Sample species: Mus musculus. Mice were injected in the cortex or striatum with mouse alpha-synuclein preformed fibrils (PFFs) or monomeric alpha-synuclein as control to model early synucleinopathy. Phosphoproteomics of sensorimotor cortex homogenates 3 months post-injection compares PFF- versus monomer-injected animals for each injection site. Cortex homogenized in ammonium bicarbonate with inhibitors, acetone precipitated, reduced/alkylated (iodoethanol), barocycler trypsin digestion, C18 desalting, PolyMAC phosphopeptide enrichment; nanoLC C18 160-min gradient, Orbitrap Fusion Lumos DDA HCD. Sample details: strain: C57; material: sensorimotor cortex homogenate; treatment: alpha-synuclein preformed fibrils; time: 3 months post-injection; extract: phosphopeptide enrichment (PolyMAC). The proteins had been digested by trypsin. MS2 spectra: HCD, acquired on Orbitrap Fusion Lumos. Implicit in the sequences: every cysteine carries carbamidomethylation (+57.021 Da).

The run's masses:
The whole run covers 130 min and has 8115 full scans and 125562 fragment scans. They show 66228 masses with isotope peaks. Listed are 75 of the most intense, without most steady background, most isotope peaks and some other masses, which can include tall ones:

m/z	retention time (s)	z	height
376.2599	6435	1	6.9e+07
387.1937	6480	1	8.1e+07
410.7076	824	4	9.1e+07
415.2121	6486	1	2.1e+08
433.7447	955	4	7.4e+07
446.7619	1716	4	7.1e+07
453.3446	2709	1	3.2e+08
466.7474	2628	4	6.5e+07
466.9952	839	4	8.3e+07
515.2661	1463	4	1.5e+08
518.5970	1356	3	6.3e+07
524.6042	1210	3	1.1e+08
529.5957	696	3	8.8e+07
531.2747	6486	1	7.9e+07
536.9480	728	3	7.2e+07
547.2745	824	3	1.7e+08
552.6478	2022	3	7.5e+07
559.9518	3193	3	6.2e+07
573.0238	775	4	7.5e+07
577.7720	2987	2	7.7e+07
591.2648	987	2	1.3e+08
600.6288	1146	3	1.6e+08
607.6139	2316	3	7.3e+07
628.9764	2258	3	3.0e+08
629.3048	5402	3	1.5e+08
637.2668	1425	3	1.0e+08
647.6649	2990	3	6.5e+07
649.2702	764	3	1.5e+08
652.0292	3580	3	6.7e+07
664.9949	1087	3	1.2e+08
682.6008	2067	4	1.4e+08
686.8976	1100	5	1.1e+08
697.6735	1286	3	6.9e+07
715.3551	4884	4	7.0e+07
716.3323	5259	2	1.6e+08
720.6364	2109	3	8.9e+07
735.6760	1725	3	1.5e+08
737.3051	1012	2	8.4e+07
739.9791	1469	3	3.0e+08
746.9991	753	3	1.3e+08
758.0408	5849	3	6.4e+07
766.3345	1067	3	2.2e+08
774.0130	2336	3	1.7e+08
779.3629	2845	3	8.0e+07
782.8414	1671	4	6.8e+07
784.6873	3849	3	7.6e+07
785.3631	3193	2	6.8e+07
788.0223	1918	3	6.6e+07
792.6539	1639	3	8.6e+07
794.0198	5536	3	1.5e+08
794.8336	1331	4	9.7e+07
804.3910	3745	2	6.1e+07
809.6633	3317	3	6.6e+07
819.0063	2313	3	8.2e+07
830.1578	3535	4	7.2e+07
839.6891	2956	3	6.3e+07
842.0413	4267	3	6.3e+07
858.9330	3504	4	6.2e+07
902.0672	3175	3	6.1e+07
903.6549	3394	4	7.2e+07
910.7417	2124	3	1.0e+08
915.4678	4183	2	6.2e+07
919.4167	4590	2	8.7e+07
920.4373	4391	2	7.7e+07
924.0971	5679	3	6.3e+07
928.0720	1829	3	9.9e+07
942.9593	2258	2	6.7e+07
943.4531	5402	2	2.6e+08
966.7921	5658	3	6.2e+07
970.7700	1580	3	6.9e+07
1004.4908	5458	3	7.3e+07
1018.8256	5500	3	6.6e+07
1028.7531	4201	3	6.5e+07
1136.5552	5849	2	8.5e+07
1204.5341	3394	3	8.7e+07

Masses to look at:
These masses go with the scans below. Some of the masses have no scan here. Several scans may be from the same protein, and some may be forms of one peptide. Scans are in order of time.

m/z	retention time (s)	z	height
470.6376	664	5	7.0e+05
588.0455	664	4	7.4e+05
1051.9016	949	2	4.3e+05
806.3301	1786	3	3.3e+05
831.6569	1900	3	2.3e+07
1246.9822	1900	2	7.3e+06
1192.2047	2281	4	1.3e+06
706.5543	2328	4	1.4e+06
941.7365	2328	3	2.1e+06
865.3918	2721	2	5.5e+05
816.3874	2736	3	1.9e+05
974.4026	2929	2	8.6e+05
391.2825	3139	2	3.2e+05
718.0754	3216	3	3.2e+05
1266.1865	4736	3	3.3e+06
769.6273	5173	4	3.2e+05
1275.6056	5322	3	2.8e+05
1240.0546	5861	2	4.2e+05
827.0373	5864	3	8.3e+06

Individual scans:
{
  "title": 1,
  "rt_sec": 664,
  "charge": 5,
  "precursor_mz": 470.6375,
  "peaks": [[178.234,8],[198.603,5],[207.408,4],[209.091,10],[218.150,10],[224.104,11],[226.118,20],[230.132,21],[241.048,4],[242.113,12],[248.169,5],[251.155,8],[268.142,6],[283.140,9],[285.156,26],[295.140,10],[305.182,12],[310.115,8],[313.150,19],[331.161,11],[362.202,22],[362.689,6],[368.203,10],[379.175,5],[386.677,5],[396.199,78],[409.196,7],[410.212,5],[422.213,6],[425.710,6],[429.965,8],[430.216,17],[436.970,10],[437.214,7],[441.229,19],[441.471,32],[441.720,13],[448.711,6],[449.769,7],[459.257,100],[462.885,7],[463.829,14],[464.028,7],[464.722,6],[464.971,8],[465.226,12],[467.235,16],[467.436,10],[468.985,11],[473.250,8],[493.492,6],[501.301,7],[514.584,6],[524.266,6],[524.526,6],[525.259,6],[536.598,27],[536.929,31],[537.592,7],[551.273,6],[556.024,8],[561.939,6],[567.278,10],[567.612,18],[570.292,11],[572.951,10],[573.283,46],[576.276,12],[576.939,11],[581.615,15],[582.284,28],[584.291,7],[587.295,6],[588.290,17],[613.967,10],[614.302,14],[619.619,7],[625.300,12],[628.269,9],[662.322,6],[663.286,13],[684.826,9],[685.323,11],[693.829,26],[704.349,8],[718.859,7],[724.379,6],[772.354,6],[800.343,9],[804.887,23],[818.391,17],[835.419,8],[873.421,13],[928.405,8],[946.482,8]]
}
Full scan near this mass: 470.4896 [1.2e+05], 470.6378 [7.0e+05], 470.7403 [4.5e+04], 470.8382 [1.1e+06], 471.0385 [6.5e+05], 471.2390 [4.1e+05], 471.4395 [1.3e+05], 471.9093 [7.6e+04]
Peak annotations: b3-NH3^2+ (198.60), y2 (218.15), PGS-H2O internal (224.10), PQ internal (226.12), y5^2+ (230.13), PGS internal (242.11), QPG internal (283.14), y6-H2O^2+ (285.16), y3 (305.18), HGD internal (310.12), PGSA internal (313.15), y4 (362.20), y7^2+ (362.69), b3-NH3 (396.20), y9^2+ (448.71), y5 (459.26), y13^3+ (462.89), parent-NH3^5+ (467.24), parent-NH3^5+ isotope (467.44), b9-H2O^2+ (473.25), y6-NH3 (570.29), y17^3+ (581.62), b16^3+ (588.29), y18^3+ (613.97), y18^3+ isotope (614.30), PQQHGD internal (663.29), y13-H2O^2+ (684.83), y13-NH3^2+ (685.32), y13^2+ (693.83), b7-NH3 (704.35), b13-NH3^2+ (718.86), y7 (724.38), b15-NH3^2+ (804.89), b8-NH3 (818.39), b8 (835.42), b16-NH3^2+ (873.42), b9-NH3 (946.48)
Leading candidate: QQRPPGGNKPQQHGDHQPGSAK (99%)

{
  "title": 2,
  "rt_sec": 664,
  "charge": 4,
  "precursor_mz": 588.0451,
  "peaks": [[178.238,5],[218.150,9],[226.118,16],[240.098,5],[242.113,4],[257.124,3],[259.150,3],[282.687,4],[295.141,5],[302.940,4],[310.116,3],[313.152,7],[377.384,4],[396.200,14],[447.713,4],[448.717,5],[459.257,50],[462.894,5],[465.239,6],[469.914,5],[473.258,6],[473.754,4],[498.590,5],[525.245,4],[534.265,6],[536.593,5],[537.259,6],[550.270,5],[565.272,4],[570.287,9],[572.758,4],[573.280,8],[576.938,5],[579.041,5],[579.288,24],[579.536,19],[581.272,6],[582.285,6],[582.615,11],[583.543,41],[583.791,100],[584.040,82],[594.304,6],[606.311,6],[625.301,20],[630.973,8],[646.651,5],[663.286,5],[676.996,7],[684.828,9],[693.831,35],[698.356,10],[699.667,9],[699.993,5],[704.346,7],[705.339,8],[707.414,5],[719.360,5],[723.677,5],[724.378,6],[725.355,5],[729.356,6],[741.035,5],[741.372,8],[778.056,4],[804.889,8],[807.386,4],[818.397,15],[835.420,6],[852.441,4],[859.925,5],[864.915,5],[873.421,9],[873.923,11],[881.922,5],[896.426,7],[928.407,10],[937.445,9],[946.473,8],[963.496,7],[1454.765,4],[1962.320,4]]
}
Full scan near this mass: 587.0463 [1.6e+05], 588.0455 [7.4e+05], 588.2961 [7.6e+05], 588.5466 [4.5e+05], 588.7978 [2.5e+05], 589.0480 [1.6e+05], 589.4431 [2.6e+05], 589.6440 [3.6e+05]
The same neutral mass as scan 1, in a different charge state and at about the same time. Recurring here: scan 1's b8, y2, y5, y7, y9^2+, y13^2+ and y13^3+.
Peak annotations: y2 (218.15), PQ internal (226.12), b2-NH3 (240.10), PGS internal (242.11), b2 (257.12), HGD internal (310.12), PGSA internal (313.15), b3-NH3 (396.20), y9^2+ (448.72), y5 (459.26), y13^3+ (462.89), b9-H2O^2+ (473.26), b9-NH3^2+ (473.75), y6-NH3 (570.29), y11-NH3^2+ (572.76), y11^2+ (581.27), parent-H2O^4+ (583.54), parent-NH3^4+ (583.79), parent-NH3^4+ isotope (584.04), b17^3+ (630.97), PQQHGD internal (663.29), y13-H2O^2+ (684.83), y13^2+ (693.83), y20^3+ (698.36), b7-NH3 (704.35), y7 (724.38), y21^3+ (741.04), y21^3+ isotope (741.37), b15-NH3^2+ (804.89), b8-NH3 (818.40), b8 (835.42), b16-NH3^2+ (873.42), b16-NH3^2+ isotope (873.92), b16^2+ (881.92), y9 (896.43), b17-NH3^2+ (937.45), b9-NH3 (946.47), b9 (963.50)
Leading candidate: QQRPPGGNKPQQHGDHQPGSAK (90%)

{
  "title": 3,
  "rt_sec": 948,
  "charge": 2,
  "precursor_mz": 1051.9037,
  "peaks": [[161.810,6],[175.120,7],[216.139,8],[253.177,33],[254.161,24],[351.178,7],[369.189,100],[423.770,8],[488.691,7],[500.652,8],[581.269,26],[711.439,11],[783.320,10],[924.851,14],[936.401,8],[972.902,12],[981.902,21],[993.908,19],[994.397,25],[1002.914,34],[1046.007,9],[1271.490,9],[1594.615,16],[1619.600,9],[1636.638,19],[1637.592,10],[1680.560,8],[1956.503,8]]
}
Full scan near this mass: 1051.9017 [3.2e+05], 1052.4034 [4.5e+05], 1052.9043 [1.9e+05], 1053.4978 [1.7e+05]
Peak annotations: y1 (175.12), b2 (254.16), b3-H2O (351.18), b3 (369.19), b5 (581.27), b7 (783.32), parent-H3PO4^2+ (1002.91), b11 (1271.49), y12 (1637.59)
Leading candidate: RPDPDSDEDEDY[Phospho]ERER (45%); else RPDPDS[Phospho]DEDEDYERER (45%)

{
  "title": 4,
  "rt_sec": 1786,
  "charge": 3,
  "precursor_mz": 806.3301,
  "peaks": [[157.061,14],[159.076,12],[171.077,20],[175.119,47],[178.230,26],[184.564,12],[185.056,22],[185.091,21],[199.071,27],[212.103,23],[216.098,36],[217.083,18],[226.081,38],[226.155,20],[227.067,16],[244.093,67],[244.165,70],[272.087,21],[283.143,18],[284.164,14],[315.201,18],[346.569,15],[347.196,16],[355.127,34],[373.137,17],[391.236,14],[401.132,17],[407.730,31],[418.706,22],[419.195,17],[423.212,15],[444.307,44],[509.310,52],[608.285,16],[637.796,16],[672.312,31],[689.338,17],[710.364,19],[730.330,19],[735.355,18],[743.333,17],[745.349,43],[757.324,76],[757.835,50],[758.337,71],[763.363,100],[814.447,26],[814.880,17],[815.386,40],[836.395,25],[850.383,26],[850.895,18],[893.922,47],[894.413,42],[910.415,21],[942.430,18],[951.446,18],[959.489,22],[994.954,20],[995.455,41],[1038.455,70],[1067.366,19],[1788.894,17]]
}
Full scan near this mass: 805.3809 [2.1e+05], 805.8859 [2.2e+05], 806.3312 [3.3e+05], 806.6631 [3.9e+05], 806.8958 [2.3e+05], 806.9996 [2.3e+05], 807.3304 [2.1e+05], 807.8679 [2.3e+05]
Peak annotations: y1 (175.12), a2 (216.10), b2-H2O (226.08), b2-NH3 (227.07), b2 (244.09), b4-NH3 (401.13), y7^2+ (407.73), y3 (444.31), y11^2+ (637.80), y12-H3PO4^2+ (672.31), y14-H3PO4^2+ (758.34), y7 (814.45), y15-H3PO4^2+ (814.88), y16-H3PO4^2+ (850.38), y17-H3PO4^2+ (893.92), y18-H3PO4^2+ (951.45), y19-H3PO4^2+ (994.95), y19-H3PO4^2+ isotope (995.46), y20-H3PO4^2+ (1038.46)
Leading candidate: NESSDSALGDS[Phospho]ESEDTGPDIRR (70%); else NESSDSALGDSES[Phospho]EDTGPDIRR (25%)

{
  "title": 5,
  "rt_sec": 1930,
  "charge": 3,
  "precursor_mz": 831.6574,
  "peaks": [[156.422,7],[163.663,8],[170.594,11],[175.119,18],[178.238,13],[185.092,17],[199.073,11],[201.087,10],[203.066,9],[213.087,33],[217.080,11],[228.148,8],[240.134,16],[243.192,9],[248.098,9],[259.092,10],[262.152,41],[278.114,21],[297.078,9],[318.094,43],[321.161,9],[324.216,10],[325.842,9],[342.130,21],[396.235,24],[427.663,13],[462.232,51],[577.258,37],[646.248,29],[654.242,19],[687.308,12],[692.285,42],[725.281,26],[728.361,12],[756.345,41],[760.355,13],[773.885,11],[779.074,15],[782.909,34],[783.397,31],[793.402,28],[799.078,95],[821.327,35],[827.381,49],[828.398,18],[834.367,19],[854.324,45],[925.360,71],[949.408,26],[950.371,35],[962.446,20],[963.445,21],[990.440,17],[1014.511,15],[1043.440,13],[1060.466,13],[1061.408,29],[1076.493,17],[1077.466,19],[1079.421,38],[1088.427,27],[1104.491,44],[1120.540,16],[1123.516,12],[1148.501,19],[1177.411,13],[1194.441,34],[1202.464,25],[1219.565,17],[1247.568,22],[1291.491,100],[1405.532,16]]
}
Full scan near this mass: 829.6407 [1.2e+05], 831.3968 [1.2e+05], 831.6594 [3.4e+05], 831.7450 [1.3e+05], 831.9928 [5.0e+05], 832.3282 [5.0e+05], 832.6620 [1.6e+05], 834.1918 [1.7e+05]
Peak annotations: y1 (175.12), PD-CO internal (185.09), ES-H2O internal (199.07), AE internal (201.09), PD internal (213.09), ES internal (217.08), b2 (228.15), EE internal (259.09), y2 (262.15), YN internal (278.11), PDE internal (342.13), b4-H3PO4 (396.24), b7^2+ (427.66), y4 (462.23), y5 (577.26), y11^2+ (646.25), b5 (654.24), y6 (692.29), b6 (725.28), b7-H3PO4 (756.35), y7 (821.33), b8-H3PO4 (827.38), b7 (854.32), b8 (925.36), y8 (950.37), b9-H3PO4 (990.44), y9-H2O (1061.41), y9 (1079.42), b9 (1088.43), b10-H3PO4 (1104.49), y10-NH3 (1177.41), y10 (1194.44), b10 (1202.46), y11 (1291.49), y12 (1405.53)
Leading candidate: RAS[Phospho]VCAEAYNPDEEEDDAESR (99%)

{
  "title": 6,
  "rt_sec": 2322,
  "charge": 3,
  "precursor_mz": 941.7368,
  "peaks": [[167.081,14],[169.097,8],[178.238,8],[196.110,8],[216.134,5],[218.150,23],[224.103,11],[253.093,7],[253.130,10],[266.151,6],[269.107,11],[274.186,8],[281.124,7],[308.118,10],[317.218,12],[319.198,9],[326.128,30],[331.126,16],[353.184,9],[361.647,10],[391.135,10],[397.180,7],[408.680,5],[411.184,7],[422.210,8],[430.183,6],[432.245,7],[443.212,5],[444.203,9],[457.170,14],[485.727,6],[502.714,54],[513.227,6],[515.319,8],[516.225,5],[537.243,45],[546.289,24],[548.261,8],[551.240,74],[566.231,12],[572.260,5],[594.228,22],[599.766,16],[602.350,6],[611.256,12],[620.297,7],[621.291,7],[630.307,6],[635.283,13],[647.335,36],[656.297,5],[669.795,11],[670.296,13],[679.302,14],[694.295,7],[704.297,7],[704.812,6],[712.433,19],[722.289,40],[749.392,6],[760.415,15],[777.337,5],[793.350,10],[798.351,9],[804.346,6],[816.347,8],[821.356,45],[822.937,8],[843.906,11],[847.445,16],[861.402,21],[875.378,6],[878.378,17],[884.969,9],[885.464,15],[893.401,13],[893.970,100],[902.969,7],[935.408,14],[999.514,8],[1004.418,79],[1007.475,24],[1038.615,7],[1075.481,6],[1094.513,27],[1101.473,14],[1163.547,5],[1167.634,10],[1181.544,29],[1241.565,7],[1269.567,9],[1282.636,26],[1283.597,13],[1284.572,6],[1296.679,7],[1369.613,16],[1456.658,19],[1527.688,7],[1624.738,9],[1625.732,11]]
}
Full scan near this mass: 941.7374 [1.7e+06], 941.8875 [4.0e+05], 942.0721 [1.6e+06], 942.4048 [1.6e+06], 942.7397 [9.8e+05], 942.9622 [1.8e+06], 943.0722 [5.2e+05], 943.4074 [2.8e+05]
Peak annotations: PA internal (169.10), y2 (218.15), PPA internal (266.15), MH internal (269.11), b3-H2O (308.12), y3 (317.22), b3 (326.13), TND internal (331.13), PPAS internal (353.18), b6^2+ (361.65), b7^2+ (411.18), y4 (432.25), b4 (457.17), b10-H3PO4^2+ (502.71), y5 (546.29), b11-H3PO4^2+ (551.24), a5 (566.23), b5 (594.23), b12-H3PO4^2+ (599.77), y6-NH3 (630.31), b13-H3PO4^2+ (635.28), y6 (647.34), a6 (694.30), b6 (722.29), y7 (760.42), b17-H3PO4^2+ (816.35), b7 (821.36), y8 (847.45), y17^2+ (861.40), b8 (878.38), b9 (935.41), b10-H3PO4 (1004.42), y9 (1007.48), y10 (1094.51), b11-H3PO4 (1101.47), y11-H2O (1163.55), y11 (1181.54), b13-H3PO4 (1269.57), y13 (1369.61), y14 (1456.66), y15 (1527.69), y16 (1624.74), y16 isotope (1625.73)
Leading candidate: GMHMHQVGGS[Phospho]PPASSTSSCSLTNDVAK (99%)

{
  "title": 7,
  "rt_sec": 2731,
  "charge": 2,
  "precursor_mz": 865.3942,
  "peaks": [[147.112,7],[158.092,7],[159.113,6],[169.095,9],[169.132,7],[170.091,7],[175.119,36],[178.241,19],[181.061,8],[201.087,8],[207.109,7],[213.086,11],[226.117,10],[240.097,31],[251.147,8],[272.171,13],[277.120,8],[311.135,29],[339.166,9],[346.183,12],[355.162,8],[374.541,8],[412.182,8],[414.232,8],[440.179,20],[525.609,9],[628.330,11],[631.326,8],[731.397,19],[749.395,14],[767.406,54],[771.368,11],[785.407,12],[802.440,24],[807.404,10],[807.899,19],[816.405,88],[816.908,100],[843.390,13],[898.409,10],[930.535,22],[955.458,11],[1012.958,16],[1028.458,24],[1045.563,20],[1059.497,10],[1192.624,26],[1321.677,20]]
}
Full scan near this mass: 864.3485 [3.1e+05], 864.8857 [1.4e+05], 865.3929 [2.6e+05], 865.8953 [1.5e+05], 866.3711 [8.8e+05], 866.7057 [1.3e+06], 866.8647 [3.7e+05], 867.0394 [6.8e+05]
Peak annotations: y1-NH3 (158.09), y1 (175.12), AE internal (201.09), b2-H3PO4 (240.10), EF internal (277.12), b3-H3PO4 (311.14), b4-H3PO4 (440.18), y6 (731.40), y7-NH3 (785.41), y7 (802.44), parent-H3PO4^2+ (816.41), parent-H3PO4^2+ isotope (816.91), y8 (930.54), y9 (1045.56), y10 (1192.62), y11 (1321.68)
Leading candidate: [Acetyl]-S[Phospho]QAEFDKAAEEVKR (99%)

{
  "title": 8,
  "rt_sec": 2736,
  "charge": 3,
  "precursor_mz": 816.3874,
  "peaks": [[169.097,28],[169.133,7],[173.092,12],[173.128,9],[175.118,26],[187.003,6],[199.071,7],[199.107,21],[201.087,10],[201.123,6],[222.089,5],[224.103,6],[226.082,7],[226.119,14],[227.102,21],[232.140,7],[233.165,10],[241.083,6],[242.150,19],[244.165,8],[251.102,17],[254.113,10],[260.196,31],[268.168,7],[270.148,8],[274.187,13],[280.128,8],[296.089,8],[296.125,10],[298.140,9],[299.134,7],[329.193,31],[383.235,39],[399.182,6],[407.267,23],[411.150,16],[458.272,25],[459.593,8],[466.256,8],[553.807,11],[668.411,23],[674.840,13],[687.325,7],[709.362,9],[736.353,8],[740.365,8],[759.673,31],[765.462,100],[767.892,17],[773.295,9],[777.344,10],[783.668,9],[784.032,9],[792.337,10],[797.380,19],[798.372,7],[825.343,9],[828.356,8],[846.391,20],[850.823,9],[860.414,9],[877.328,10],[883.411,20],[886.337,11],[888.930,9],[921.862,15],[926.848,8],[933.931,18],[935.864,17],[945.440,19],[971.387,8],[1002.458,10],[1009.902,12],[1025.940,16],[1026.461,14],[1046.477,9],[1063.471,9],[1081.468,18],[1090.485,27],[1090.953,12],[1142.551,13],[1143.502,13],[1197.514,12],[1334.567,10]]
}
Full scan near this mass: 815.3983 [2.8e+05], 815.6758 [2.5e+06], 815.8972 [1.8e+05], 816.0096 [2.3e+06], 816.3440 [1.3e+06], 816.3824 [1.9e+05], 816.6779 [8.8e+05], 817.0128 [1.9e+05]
Peak annotations: a2 (173.09), y1 (175.12), b2 (201.09), y2 (274.19), y7^2+ (383.24), y4 (458.27), y6 (668.41), y7 (765.46), b8 (846.39)
Leading candidate: AETTEKDAVTEDS[Phospho]PQPPLPSVR (85%)

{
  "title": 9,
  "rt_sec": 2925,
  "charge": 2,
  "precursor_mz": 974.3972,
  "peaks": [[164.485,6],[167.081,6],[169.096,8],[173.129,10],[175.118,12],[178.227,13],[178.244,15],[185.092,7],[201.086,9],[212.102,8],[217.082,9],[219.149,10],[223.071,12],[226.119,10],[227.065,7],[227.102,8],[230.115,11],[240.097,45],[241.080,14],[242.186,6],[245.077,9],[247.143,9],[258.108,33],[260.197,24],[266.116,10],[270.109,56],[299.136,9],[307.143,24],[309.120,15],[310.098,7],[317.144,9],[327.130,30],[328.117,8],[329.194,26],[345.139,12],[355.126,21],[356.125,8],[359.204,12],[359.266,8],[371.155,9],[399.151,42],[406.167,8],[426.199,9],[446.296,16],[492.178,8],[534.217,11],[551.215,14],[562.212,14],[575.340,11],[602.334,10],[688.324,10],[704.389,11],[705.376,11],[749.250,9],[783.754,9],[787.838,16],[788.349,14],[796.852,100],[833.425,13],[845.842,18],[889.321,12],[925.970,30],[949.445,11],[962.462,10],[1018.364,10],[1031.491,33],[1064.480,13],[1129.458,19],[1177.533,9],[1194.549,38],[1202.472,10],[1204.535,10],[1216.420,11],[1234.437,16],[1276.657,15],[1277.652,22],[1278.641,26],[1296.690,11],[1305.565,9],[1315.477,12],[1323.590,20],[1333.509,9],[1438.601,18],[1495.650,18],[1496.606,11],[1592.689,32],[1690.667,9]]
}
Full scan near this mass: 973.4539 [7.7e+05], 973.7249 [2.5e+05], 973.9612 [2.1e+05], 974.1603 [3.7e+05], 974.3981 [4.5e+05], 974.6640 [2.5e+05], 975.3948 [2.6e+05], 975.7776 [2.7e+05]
Peak annotations: a2 (230.12), b2-H2O (240.10), b2-NH3 (241.08), y2-H2O (242.19), b2 (258.11), y2 (260.20), PGD internal (270.11), y3 (359.27), PGDE internal (399.15), y4 (446.30), PGDEY internal (562.21), y5 (575.34), y6 (704.39), y14-H3PO4^2+ (796.85), y7 (833.43), y14^2+ (845.84), y8 (962.46), y9-H3PO4 (1031.49), y9 (1129.46), y10-H3PO4 (1194.55), y11-H3PO4 (1323.59), y13-H3PO4 (1495.65), y14-H3PO4 (1592.69), y14 (1690.67)
Leading candidate: EQPGDEYS[Phospho]EEEESVLK (99%)

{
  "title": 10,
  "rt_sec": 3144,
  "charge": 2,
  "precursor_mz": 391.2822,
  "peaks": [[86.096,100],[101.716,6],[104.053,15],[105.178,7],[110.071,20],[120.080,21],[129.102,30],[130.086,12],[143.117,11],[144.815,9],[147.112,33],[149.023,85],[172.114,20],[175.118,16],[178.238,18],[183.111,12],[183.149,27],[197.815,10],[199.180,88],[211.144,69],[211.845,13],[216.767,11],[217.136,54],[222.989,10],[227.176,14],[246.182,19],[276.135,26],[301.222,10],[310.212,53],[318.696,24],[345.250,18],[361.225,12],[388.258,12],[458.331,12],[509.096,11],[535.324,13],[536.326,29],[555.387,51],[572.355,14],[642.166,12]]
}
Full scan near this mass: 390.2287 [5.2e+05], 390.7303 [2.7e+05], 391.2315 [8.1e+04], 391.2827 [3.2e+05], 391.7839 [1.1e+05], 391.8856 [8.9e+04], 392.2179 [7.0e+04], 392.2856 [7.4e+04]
Peak annotations: imm. L/I (86.10), y1-H2O (129.10), y1-NH3 (130.09), y1 (147.11), a2 (199.18), b2 (227.18), y2 (246.18), PLV internal (310.21), y3 (345.25), y4 (458.33), y5 (555.39)
Leading candidate: IIPLVVK (95%)

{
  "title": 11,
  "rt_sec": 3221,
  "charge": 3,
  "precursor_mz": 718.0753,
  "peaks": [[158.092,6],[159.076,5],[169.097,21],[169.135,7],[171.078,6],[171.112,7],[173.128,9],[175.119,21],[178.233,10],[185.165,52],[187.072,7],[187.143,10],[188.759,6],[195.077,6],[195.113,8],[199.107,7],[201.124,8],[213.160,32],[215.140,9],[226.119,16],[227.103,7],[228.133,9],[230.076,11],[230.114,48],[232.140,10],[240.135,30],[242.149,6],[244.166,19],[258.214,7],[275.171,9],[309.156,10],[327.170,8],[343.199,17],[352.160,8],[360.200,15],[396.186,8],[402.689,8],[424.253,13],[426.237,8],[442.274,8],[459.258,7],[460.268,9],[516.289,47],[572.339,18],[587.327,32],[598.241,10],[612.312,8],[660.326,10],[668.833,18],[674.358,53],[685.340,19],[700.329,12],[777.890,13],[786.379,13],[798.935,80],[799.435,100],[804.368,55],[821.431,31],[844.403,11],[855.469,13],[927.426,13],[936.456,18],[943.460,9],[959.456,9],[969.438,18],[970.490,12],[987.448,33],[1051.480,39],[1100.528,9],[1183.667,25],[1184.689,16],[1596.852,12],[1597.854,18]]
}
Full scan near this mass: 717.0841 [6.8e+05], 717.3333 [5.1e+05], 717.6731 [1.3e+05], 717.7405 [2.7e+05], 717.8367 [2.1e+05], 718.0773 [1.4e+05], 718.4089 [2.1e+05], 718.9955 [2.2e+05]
Peak annotations: nothing assigned
Leading candidate: unknown

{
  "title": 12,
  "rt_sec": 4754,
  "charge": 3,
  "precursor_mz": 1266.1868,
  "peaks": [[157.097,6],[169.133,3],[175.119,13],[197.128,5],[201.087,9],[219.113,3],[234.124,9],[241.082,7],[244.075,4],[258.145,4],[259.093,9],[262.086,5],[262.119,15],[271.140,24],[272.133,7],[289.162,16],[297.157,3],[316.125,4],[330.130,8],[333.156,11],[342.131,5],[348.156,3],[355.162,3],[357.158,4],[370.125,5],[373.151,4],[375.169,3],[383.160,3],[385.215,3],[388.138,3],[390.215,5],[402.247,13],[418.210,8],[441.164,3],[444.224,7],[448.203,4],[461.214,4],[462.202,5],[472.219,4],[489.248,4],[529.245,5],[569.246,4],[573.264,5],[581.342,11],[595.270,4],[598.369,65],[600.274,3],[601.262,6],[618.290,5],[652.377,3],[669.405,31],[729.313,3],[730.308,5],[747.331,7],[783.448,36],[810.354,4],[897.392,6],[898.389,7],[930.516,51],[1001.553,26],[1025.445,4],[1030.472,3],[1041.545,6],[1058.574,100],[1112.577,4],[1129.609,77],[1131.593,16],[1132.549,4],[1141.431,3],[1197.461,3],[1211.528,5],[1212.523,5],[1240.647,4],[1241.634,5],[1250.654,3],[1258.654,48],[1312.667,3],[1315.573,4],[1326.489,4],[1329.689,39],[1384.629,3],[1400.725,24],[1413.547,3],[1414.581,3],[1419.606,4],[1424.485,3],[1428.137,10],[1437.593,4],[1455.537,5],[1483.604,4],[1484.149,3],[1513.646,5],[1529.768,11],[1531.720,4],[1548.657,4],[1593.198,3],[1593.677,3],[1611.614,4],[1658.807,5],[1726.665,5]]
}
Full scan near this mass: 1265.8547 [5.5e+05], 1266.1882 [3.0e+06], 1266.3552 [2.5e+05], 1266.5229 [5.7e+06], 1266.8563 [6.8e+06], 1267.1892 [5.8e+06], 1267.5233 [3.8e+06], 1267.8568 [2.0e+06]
Peak annotations: b2 (157.10), PV-CO internal (169.13), y1 (175.12), PV internal (197.13), AE internal (201.09), FA internal (219.11), NF-CO internal (234.12), EE-H2O internal (241.08), EE internal (259.09), NF internal (262.12), b3 (271.14), y2-NH3 (272.13), y2 (289.16), AEE internal (330.13), NFA internal (333.16), FAE internal (348.16), EEE-H2O internal (370.13), y3-NH3 (385.22), EEE internal (388.14), a4 (390.22), y3 (402.25), b4 (418.21), b5-NH3 (472.22), b5 (489.25), y5-NH3 (581.34), y5 (598.37), b6-H2O (600.27), b6-NH3 (601.26), b6 (618.29), y6-NH3 (652.38), y6 (669.41), b7-H2O (729.31), b7-NH3 (730.31), b7 (747.33), y7 (783.45), y8 (930.52), y9 (1001.55), y10-NH3 (1041.55), y10 (1058.57), y11-NH3 (1112.58), y11 (1129.61), y12-H2O (1240.65), y12-NH3 (1241.63), y12 (1258.65), y13-NH3 (1312.67), b12-H3PO4 (1315.57), y13 (1329.69), y14 (1400.73), b12 (1413.55), y15 (1529.77), b14-H3PO4 (1611.61), y16 (1658.81)
Leading candidate: GVNFAEEPMRS[Phospho]DS[Phospho]ENGEEEEAAEAGAFNAPVINR (99%)

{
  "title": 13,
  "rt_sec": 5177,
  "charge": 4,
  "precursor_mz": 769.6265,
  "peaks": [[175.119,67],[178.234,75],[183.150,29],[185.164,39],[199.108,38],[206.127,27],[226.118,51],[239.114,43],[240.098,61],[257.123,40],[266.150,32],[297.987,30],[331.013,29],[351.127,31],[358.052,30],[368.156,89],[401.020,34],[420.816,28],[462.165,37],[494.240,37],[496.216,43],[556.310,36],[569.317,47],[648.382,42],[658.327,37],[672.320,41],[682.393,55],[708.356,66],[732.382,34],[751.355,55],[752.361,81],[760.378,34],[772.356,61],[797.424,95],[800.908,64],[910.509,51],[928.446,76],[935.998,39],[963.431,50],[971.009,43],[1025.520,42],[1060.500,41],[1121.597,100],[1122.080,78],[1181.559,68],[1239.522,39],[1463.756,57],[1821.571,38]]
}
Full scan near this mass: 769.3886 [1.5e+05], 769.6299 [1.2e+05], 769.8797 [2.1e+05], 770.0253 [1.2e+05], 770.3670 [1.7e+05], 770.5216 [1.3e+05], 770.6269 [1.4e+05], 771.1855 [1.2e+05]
Peak annotations: y1 (175.12), PAG internal (226.12), AGAG internal (257.12), b7-H3PO4 (494.24), y5 (569.32), y6 (682.39), y14^2+ (732.38), y7 (797.42), y15^2+ (800.91), y8 (910.51), y19^2+ (971.01), y22^2+ (1121.60), y14 (1463.76)
Leading candidate: AGS[Phospho]PAGAGGQPGFAGVLHGPQDGVIDLTVGHR (90%)

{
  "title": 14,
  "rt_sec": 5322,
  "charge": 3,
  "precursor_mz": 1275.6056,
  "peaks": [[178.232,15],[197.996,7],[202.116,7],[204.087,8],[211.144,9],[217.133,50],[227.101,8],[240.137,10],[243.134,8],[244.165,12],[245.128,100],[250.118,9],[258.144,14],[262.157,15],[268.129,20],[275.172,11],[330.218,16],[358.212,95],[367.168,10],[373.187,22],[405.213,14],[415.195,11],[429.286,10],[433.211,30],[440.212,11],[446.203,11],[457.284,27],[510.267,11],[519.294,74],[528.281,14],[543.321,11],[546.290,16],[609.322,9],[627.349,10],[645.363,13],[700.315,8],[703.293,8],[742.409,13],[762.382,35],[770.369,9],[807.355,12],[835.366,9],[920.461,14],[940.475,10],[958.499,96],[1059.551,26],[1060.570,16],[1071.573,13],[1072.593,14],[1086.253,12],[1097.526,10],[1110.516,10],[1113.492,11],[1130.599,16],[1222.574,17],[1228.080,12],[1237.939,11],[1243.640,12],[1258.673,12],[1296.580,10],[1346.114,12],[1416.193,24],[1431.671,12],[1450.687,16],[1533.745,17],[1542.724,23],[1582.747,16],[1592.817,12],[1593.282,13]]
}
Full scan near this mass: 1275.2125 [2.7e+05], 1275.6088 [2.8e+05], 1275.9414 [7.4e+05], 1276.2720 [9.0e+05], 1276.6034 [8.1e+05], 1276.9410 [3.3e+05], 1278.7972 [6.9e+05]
Peak annotations: a3 (258.14), b3-H2O (268.13), y2 (275.17), PFI internal (358.21), y7-NH3^2+ (373.19), y3-NH3 (405.21), b4-H2O (415.20), b4 (433.21), PVGGE internal (440.21), PFIV internal (457.28), y4 (519.29), b5-H2O (528.28), b5 (546.29), b6-H2O (627.35), b6 (645.36), b7 (742.41), y7 (762.38), y9-H2O (940.48), y9 (958.50), y10 (1071.57), b12 (1243.64), y13-H2O (1450.69)
Leading candidate: STPFIVPSSPTEQGGRKDEPMDMS[Phospho]VIPVGGEPFQK (60%); else STPFIVPSS[Phospho]PTEQGGRKDEPMDMSVIPVGGEPFQK (20%); else STPFIVPS[Phospho]SPTEQGGRKDEPMDMSVIPVGGEPFQK (5%)

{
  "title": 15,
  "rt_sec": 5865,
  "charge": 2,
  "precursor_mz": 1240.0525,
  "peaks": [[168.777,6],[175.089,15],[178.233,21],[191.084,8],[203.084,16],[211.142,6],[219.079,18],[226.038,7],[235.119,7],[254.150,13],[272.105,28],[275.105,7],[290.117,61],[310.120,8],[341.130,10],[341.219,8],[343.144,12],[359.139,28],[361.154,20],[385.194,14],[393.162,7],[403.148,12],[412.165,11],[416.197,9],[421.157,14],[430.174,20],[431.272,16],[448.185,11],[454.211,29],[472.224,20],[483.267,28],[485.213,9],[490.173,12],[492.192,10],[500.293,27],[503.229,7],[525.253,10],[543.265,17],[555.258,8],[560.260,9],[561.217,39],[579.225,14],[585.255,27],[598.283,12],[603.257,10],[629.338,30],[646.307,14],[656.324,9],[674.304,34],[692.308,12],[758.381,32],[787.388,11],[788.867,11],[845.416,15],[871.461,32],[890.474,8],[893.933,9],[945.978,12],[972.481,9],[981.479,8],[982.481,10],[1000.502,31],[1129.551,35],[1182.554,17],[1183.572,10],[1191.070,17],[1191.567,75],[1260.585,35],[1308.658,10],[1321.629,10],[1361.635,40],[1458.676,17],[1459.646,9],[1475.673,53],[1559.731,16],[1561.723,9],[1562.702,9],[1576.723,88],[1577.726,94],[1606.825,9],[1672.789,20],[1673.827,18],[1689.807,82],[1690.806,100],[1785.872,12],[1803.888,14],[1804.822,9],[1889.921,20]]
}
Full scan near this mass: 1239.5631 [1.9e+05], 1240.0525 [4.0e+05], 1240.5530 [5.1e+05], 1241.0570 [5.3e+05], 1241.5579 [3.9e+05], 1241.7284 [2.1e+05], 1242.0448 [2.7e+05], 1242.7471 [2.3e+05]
Peak annotations: a2 (175.09), MS-CO internal (191.08), b2 (203.08), MS internal (219.08), b3-H2O (272.11), b3 (290.12), a4 (393.16), b4-H2O (403.15), b4 (421.16), y3 (431.27), TNTM internal (448.19), b5 (492.19), y4-H3PO4 (500.29), b6-H2O (561.22), b6 (579.23), y5-H3PO4 (629.34), b7-H2O (674.30), b7 (692.31), y6-H3PO4 (758.38), b8-H2O (787.39), y13-H3PO4^2+ (788.87), y14-H3PO4^2+ (845.42), y7-H3PO4 (871.46), y8-H3PO4 (1000.50), y9-H3PO4 (1129.55), parent-H3PO4^2+ (1191.07), y10-H3PO4 (1260.59), y11-H3PO4 (1361.64), y12-H3PO4 (1475.67), y13-H3PO4 (1576.72), y13-H3PO4 isotope (1577.73), y14-H3PO4 (1689.81), y14-H3PO4 isotope (1690.81), y16-H3PO4 (1889.92)
Leading candidate: AMSMASILTNTMEELEES[Phospho]RQK (99%)

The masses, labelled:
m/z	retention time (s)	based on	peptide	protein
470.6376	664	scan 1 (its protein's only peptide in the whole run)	QQRPPGGNKPQQHGDHQPGSAK	Ctif (rests on one peptide)
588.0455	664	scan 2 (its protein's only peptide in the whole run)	QQRPPGGNKPQQHGDHQPGSAK	Ctif (rests on one peptide)
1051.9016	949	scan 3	RPDPDSDEDEDY[Phospho]ERER (site uncertain)	Rbm17
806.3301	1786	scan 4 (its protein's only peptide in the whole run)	NESSDSALGDS[Phospho]ESEDTGPDIRR (site uncertain)	Fnip1 (rests on one peptide)
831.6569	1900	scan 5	RAS[Phospho]VCAEAYNPDEEEDDAESR	Prkar2b
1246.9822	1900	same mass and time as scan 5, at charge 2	RAS[Phospho]VCAEAYNPDEEEDDAESR	Prkar2b
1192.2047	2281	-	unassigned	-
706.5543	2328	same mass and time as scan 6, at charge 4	GMHMHQVGGS[Phospho]PPASSTSSCSLTNDVAK	Rptor
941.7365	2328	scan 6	GMHMHQVGGS[Phospho]PPASSTSSCSLTNDVAK	Rptor
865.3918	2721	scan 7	[Acetyl]-S[Phospho]QAEFDKAAEEVKR	Dbi
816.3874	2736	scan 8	AETTEKDAVTEDS[Phospho]PQPPLPSVR	Tp53bp1
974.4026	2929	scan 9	EQPGDEYS[Phospho]EEEESVLK	Nek1
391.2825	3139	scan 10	IIPLVVK	Cand1 (or a close relative)
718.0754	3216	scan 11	unassigned	-
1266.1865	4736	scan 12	GVNFAEEPMRS[Phospho]DS[Phospho]ENGEEEEAAEAGAFNAPVINR	Prkar2b
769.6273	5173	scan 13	AGS[Phospho]PAGAGGQPGFAGVLHGPQDGVIDLTVGHR	Sobp
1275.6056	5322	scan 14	STPFIVPSSPTEQGGRKDEPMDMS[Phospho]VIPVGGEPFQK (site uncertain)	Tp53bp1
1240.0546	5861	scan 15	AMSMASILTNTMEELEES[Phospho]RQK	Scn2a
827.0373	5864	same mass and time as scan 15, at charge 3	AMSMASILTNTMEELEES[Phospho]RQK	Scn2a

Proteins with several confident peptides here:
- Scans 5 and 12: 2 peptides of cAMP-dependent protein kinase type II-beta regulatory subunit (Prkar2b, P31324). These scans cover residues 73-106 and 110-130 of its 416 residues.
- Scans 8 and 14: 2 peptides of TP53-binding protein 1 (Tp53bp1, P70399). These scans cover residues 374-408 and 810-831 of its 1969 residues.